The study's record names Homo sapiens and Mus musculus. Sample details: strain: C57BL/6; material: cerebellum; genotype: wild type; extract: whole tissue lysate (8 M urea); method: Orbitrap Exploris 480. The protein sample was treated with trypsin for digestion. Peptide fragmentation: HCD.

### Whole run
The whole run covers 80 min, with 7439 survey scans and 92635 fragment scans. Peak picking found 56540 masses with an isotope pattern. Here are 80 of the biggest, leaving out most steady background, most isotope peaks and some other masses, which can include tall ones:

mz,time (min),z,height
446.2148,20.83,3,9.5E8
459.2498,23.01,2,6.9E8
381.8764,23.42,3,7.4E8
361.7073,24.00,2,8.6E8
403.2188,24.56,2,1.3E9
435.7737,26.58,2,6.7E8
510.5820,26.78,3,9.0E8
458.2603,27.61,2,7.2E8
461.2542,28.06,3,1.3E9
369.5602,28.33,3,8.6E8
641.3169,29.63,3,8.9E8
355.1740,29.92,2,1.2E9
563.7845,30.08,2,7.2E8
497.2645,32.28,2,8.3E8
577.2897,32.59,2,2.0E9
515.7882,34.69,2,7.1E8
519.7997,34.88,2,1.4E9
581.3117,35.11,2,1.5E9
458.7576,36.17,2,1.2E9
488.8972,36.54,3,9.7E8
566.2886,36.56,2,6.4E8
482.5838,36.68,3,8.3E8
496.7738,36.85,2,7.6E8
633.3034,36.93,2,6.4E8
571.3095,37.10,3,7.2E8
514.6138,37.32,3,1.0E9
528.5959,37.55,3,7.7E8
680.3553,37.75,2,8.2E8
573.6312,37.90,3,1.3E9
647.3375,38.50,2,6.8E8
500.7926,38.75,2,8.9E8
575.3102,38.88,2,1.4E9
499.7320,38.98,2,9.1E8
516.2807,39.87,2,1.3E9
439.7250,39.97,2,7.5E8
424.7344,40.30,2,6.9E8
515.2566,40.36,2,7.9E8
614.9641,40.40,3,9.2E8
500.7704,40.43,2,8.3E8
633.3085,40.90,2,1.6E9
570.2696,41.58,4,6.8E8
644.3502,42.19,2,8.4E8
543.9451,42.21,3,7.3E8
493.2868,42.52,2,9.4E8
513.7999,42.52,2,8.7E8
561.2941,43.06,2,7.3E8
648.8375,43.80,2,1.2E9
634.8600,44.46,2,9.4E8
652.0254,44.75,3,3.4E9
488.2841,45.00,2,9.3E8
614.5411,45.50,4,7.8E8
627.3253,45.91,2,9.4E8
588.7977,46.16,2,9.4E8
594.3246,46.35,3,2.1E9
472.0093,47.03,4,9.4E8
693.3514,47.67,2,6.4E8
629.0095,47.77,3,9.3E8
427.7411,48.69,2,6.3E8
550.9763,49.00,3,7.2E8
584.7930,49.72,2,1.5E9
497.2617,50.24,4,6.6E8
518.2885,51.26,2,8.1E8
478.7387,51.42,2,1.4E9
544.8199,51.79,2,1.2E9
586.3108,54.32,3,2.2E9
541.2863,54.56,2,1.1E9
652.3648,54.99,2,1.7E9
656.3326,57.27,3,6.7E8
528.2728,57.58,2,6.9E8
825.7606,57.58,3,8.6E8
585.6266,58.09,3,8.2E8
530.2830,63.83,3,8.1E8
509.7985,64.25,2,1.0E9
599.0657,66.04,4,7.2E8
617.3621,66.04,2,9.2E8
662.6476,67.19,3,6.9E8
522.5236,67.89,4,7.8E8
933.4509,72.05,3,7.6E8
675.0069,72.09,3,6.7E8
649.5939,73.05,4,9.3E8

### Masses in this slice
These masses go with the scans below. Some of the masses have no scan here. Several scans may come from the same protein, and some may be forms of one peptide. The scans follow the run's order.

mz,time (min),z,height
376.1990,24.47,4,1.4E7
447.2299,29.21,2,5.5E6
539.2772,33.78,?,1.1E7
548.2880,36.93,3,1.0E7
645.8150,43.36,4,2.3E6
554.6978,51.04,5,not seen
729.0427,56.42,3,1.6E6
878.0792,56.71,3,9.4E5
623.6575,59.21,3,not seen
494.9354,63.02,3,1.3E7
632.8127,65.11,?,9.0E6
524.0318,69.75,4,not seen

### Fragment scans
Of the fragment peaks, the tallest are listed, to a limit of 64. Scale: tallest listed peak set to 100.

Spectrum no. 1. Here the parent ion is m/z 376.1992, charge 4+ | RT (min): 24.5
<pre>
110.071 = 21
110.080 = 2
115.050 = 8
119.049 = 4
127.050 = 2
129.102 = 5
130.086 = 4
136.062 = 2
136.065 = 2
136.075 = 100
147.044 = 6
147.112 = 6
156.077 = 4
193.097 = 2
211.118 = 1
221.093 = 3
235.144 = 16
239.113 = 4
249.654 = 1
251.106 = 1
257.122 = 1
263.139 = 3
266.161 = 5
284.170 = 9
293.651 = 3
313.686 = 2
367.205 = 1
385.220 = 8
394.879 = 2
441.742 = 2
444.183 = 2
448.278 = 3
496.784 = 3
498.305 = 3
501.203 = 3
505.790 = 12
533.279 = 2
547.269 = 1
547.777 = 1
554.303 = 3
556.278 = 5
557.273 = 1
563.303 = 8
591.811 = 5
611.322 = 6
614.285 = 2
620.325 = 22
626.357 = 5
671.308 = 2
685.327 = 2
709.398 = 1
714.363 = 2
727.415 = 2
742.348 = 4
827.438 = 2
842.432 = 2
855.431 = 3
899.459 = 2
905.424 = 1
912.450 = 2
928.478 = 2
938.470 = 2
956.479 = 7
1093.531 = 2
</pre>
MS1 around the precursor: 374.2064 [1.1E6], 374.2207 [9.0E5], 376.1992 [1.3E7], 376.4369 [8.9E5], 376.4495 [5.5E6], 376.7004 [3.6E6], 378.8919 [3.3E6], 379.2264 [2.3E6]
Fragment annotation: 147.112 y1, 284.170 y2, 385.220 y3, 498.305 y4, 249.654 y4++, 626.357 y6, 313.686 y6++, 448.278 y8++, 505.790 y9++, 563.303 y10++, 591.811 y11++, 394.879 y11+++, 620.325 y12++, 263.139 b2, 129.102 y1-H2O, 130.086 y1-NH3, 266.161 y2-H2O, 367.205 y3-H2O, 496.784 y9-H2O++, 554.303 y10-H2O++, 611.322 y12-H2O++, 235.144 a2, 115.050 internal GG, 193.097 internal YG-CO, 211.118 internal TH-CO, 221.093 internal YG, 239.113 internal TH, 444.183 internal GDDR, 110.071 imm H, 136.075 imm Y
Suggested sequence: VYGGDDRIGALTHK
Assignment confidence: firm, 99%
Also possible: none

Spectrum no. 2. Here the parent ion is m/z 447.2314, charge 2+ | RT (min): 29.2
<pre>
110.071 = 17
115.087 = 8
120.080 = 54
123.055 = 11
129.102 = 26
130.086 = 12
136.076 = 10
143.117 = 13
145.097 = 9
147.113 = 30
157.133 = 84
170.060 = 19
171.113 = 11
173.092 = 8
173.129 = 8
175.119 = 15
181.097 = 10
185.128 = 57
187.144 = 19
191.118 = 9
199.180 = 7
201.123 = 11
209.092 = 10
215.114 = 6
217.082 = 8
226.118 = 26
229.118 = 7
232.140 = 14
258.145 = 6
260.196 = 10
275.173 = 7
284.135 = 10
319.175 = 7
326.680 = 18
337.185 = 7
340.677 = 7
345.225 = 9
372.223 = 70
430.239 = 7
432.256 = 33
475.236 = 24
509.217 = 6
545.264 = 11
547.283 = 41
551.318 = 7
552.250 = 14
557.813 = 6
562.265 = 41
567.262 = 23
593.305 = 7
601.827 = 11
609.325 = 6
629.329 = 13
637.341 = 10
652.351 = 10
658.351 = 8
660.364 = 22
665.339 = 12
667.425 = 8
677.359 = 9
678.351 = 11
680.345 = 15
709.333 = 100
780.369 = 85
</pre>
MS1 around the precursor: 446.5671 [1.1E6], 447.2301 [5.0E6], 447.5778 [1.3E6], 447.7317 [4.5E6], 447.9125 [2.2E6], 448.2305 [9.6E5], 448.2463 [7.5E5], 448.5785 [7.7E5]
Fragment annotation: 147.113 y1, 275.173 y2, 372.223 y3, 475.236 y4, 562.265 y5, 709.333 y6, 780.369 y7, 185.128 b2, 129.102 y1-H2O, 130.086 y1-NH3, 258.145 y2-NH3, 157.133 a2, 226.118 internal PQ, 120.080 imm F
Suggested sequence: IAFSCPQK
Assignment confidence: firm, 99%
Also possible: none

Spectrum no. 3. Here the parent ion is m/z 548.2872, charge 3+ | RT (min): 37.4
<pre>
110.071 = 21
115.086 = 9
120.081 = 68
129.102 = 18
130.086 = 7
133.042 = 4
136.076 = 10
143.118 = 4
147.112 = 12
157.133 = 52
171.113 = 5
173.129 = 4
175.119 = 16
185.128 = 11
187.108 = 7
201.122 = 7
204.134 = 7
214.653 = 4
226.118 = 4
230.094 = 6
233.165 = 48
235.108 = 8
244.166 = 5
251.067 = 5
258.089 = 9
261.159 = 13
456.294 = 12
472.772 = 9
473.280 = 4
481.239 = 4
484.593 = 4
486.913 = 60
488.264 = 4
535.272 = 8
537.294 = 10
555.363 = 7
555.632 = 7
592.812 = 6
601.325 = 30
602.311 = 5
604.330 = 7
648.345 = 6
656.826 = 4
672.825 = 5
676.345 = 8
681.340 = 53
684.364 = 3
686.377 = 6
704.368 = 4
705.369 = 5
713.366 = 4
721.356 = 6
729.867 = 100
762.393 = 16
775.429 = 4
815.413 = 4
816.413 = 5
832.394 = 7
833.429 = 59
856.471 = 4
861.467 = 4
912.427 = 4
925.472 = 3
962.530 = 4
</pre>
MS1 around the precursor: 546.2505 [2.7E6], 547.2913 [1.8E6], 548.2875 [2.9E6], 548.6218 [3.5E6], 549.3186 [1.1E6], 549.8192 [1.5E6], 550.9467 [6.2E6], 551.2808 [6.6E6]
Fragment annotation: 175.119 y1, 472.772 y8++, 537.294 y9++, 601.325 y10++, 681.340 y11++, 729.867 y12++, 486.913 y12+++, 185.128 b2, 686.377 y5-NH3, 856.471 y7-NH3, 592.812 y10-NH3++, 672.825 y11-NH3++, 721.356 y12-NH3++, 157.133 a2, 143.118 internal GL-CO, 171.113 internal GL, 230.094 internal PC(cam)-CO, 258.089 internal PC(cam), 120.081 imm F, 133.042 imm C(cam)
Suggested sequence: AIPC(cam)QEAGLPFQRR
Assignment confidence: good, 90%
Also possible: none

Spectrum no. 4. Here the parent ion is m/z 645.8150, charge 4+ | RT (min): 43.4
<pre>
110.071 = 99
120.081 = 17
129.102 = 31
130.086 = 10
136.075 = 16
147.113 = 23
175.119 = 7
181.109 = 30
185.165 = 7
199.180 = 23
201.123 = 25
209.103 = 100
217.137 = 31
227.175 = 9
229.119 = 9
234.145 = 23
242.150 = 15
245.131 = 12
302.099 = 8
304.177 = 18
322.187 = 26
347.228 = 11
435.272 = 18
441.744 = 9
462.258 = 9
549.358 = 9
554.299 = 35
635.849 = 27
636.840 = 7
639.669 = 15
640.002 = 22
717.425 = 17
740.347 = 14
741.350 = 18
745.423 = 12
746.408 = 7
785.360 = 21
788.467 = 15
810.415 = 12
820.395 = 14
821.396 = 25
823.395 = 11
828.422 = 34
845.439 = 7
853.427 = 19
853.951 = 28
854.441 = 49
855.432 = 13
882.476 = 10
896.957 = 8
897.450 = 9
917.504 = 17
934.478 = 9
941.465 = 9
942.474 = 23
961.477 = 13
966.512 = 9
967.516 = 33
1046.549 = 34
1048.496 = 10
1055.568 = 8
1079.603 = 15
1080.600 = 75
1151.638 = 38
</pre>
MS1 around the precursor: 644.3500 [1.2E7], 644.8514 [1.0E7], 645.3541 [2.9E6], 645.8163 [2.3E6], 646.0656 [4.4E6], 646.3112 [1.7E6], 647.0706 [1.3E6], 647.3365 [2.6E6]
Fragment annotation: 147.113 y1, 896.957 y15++, 961.477 y16++, 785.360 y20+++, 227.175 b2, 129.102 y1-H2O, 130.086 y1-NH3, 199.180 a2, 120.081 imm F
Suggested sequence: LLDDAMEADKSDEWFATRNKPK
Assignment confidence: tentative, 60%
Also possible: none
Apparently also in the isolation window: HALIIYDDLSK (2+), giving 209.103 b2, 234.145 y2, 322.187 b3, 347.228 y3, 435.272 b4, 462.258 y4, 740.347 y6, 853.427 y7, 966.512 y8, 1079.603 y9

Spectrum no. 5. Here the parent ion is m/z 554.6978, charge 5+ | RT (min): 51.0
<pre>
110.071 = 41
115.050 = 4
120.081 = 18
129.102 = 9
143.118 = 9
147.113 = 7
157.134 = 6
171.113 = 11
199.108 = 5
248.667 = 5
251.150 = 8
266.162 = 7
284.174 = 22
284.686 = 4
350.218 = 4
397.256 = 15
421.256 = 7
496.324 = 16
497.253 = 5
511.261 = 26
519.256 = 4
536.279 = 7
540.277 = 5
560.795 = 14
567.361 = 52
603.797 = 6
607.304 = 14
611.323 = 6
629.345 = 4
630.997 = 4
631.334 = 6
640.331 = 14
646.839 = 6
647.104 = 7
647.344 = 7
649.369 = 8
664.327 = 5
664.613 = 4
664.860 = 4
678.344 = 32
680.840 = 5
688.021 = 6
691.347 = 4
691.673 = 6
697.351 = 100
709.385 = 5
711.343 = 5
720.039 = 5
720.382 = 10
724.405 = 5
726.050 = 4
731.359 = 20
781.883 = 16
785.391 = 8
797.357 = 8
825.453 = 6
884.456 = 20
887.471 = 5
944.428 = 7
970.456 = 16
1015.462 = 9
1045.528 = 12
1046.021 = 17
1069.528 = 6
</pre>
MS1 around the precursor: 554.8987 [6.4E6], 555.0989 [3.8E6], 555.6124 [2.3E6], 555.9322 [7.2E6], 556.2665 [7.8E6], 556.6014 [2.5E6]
Fragment annotation: 147.113 y1, 284.174 y2, 397.256 y3, 496.324 y4, 248.667 y4++, 567.361 y5, 825.453 y15++, 629.345 y17+++, 115.050 b2, 785.391 b9, 884.456 b10, 511.261 b11++, 560.795 b12++, 711.343 b15++, 607.304 b18+++, 640.331 b19+++, 678.344 b20+++, 1045.528 b21++, 697.351 b21+++, 129.102 y1-H2O, 266.162 y2-H2O, 143.118 internal GL-CO, 171.113 internal GL, 251.150 internal LH, 350.218 internal LVH, 421.256 internal AVLH, 110.071 imm H, 1046.021 b21++ isotope
Suggested sequence: GGAADRSGLVHVGDELREVNGIAVLHK
Assignment confidence: firm, 99%
Also possible: none

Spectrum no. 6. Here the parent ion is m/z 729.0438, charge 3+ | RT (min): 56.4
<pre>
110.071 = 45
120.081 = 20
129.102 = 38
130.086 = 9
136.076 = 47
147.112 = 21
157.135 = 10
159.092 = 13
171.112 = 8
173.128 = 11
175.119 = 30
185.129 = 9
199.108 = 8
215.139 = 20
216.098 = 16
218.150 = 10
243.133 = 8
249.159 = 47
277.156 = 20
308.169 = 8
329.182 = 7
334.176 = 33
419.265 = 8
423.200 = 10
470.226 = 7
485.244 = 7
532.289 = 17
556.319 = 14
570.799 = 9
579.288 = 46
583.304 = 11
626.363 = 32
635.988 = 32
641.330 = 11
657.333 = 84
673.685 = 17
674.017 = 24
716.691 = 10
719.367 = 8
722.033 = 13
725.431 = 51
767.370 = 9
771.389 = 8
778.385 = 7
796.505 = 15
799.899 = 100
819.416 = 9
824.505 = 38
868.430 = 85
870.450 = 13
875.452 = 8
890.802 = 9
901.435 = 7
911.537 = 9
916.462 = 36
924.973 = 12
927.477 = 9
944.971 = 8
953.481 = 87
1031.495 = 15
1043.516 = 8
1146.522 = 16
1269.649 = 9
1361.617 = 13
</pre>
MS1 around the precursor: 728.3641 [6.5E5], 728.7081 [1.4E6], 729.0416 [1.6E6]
Fragment annotation: 147.112 y1, 218.150 y2, 532.289 y4, 819.416 y6, 916.462 y7, 1031.495 y8, 1146.522 y9, 1361.617 y11, 901.435 y15++, 249.159 b4++, 626.363 b5, 725.431 b6, 824.505 b7, 911.537 b8, 1269.649 b11, 129.102 y1-H2O, 130.086 y1-NH3, 329.182 y3-NH3, 796.505 a7, 159.092 imm W
Suggested sequence: RQVLEVVSQDDPTWWQAK
Assignment confidence: good, 90%
Also possible: none

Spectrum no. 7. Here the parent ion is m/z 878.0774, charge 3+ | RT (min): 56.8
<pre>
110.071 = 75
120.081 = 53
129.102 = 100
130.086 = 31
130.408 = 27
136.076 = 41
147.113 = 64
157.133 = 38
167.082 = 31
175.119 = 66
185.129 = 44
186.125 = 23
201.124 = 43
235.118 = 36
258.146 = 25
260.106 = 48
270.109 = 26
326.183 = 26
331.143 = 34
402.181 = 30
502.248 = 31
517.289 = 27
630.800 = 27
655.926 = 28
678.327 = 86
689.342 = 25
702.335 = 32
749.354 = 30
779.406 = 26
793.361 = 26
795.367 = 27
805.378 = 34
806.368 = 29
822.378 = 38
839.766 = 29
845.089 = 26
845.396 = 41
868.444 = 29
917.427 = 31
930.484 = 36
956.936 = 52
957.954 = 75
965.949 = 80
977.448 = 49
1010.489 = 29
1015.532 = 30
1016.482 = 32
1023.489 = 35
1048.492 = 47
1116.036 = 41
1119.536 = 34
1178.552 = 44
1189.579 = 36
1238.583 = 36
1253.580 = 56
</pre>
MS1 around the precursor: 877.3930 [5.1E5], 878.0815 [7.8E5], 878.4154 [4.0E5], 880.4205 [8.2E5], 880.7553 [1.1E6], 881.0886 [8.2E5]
Fragment annotation: 147.113 y1, 1253.580 y10, 805.378 y13++, 917.427 y15++, 965.949 y16++, 260.106 b3, 331.143 b4, 402.181 b5, 795.367 b16++, 129.102 y1-H2O, 130.086 y1-NH3, 258.146 y2-NH3, 1189.579 y10-CH4SO, 956.936 y16-H2O++, 110.071 imm H, 136.076 imm Y
Suggested sequence: AGMAAIADPHSQLDPNSM(ox)YQELQK with an M+1 precursor
Assignment confidence: good, 85%
Also possible: none

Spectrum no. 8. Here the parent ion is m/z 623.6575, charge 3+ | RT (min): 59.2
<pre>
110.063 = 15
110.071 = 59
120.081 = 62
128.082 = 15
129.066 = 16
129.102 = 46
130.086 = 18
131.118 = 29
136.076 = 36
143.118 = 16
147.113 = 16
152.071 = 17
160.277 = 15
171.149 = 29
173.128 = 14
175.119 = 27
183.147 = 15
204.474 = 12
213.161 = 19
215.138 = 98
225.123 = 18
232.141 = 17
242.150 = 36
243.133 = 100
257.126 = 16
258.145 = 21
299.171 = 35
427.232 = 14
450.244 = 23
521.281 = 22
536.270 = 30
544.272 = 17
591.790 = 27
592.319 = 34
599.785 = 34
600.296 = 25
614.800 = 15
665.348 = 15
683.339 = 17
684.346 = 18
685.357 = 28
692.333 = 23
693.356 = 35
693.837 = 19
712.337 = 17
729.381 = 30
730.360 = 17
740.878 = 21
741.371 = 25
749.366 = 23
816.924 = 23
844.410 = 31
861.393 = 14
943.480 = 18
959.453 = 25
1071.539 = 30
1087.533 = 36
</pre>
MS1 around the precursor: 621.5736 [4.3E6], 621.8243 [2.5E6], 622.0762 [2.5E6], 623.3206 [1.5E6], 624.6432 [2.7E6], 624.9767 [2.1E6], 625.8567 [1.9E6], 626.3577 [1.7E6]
Fragment annotation: none
Suggested sequence: no confident match

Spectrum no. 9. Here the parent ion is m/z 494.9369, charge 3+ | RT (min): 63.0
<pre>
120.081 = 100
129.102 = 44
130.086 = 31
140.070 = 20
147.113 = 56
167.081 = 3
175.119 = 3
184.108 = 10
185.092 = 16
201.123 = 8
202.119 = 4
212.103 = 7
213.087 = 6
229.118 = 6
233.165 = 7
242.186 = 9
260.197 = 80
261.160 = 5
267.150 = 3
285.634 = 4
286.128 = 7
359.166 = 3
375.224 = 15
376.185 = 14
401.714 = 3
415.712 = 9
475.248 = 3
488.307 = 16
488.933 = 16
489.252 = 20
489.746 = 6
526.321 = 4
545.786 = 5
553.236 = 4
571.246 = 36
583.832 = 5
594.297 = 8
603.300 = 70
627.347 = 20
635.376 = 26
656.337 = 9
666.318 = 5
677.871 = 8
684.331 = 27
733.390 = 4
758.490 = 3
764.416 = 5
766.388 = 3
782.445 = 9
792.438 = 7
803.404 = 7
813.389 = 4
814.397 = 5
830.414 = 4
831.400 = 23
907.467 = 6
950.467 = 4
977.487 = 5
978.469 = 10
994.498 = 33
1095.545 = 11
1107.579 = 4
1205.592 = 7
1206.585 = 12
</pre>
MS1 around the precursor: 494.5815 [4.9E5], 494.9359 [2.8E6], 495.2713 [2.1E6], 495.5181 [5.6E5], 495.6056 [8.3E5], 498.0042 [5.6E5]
Fragment annotation: 147.113 y1, 260.197 y2, 375.224 y3, 488.307 y4, 635.376 y5, 782.445 y6, 526.321 y8++, 583.832 y9++, 627.347 y10++, 677.871 y11++, 129.102 y1-H2O, 130.086 y1-NH3, 242.186 y2-H2O, 212.103 b2-H2O, 213.087 b2-NH3, 571.246 b5-NH3, 285.634 b5-H2O++, 286.128 b5-NH3++, 684.331 b6-NH3, 830.414 b7-H2O, 831.400 b7-NH3, 415.712 b7-H2O++, 977.487 b8-H2O, 978.469 b8-NH3, 545.786 b9-H2O++, 1205.592 b10-H2O, 1206.585 b10-NH3, 603.300 b10-H2O++, 202.119 a2, 488.933 precursor-H2O+++, 201.123 internal LD-CO, 229.118 internal LD, 233.165 internal LF-CO, 261.160 internal LF, 359.166 internal SDR, 376.185 internal FLD, 120.081 imm F
Suggested sequence: QTSDRLFFLDLK
Assignment confidence: firm, 99%
Also possible: none

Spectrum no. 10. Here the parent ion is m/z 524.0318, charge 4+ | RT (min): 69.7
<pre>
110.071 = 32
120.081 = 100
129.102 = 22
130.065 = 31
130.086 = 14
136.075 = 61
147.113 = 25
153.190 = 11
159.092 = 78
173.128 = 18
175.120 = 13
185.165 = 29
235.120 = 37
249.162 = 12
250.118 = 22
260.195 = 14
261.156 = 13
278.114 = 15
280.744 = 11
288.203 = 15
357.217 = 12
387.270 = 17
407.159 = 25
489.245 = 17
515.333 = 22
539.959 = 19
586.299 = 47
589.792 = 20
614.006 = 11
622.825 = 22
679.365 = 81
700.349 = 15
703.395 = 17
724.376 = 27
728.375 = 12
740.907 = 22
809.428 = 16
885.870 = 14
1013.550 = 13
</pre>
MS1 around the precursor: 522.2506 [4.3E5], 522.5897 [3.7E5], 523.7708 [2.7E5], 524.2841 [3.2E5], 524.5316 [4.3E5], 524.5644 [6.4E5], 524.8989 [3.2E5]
Fragment annotation: 175.120 y1, 288.203 y2, 387.270 y3, 515.333 y4, 703.395 y6, 740.907 y12++, 809.428 y13++, 539.959 y13+++, 589.792 b9++, 724.376 b12++, 1013.550 y9-NH3, 110.071 imm H, 120.081 imm F
Suggested sequence: FQTVHFFRDVLGMQVLR
Assignment confidence: firm, 99%
Also possible: none

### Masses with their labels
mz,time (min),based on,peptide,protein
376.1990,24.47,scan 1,VYGGDDRIGALTHK,Hagh
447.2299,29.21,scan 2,IAFSCPQK,Glod4
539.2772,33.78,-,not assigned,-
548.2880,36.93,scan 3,AIPC(cam)QEAGLPFQRR,Mpp3
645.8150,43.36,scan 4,LLDDAMEADKSDEWFATRNKPK (uncertain),"Glod4, if the peptide is right"
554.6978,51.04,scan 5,GGAADRSGLVHVGDELREVNGIAVLHK,Mpp3
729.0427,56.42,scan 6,RQVLEVVSQDDPTWWQAK,Mpp3
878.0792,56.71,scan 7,AGMAAIADPHSQLDPNSM(ox)YQELQK with an M+1 precursor,Slc27a1
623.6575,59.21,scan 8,not assigned,-
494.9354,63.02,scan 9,QTSDRLFFLDLK,Slc27a1
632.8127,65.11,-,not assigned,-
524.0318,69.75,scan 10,FQTVHFFRDVLGMQVLR,Glod4

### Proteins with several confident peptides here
- Scans 2 and 10: 2 peptides of Glyoxalase domain-containing protein 4 (Glod4, Q9CPV4). These scans cover residues 17-33 and 202-209 of its 298 residues. Scan 4 may belong here too.
- Scans 3, 5 and 6: 3 peptides of MAGUK p55 subfamily member 3 (Mpp3, O88910). These scans cover residues 168-194 and 244-274 of its 568 residues.
- Scans 7 and 9: 2 peptides of Long-chain fatty acid transport protein 1 (Slc27a1, Q60714). These scans cover residues 551-574 and 613-624 of its 646 residues.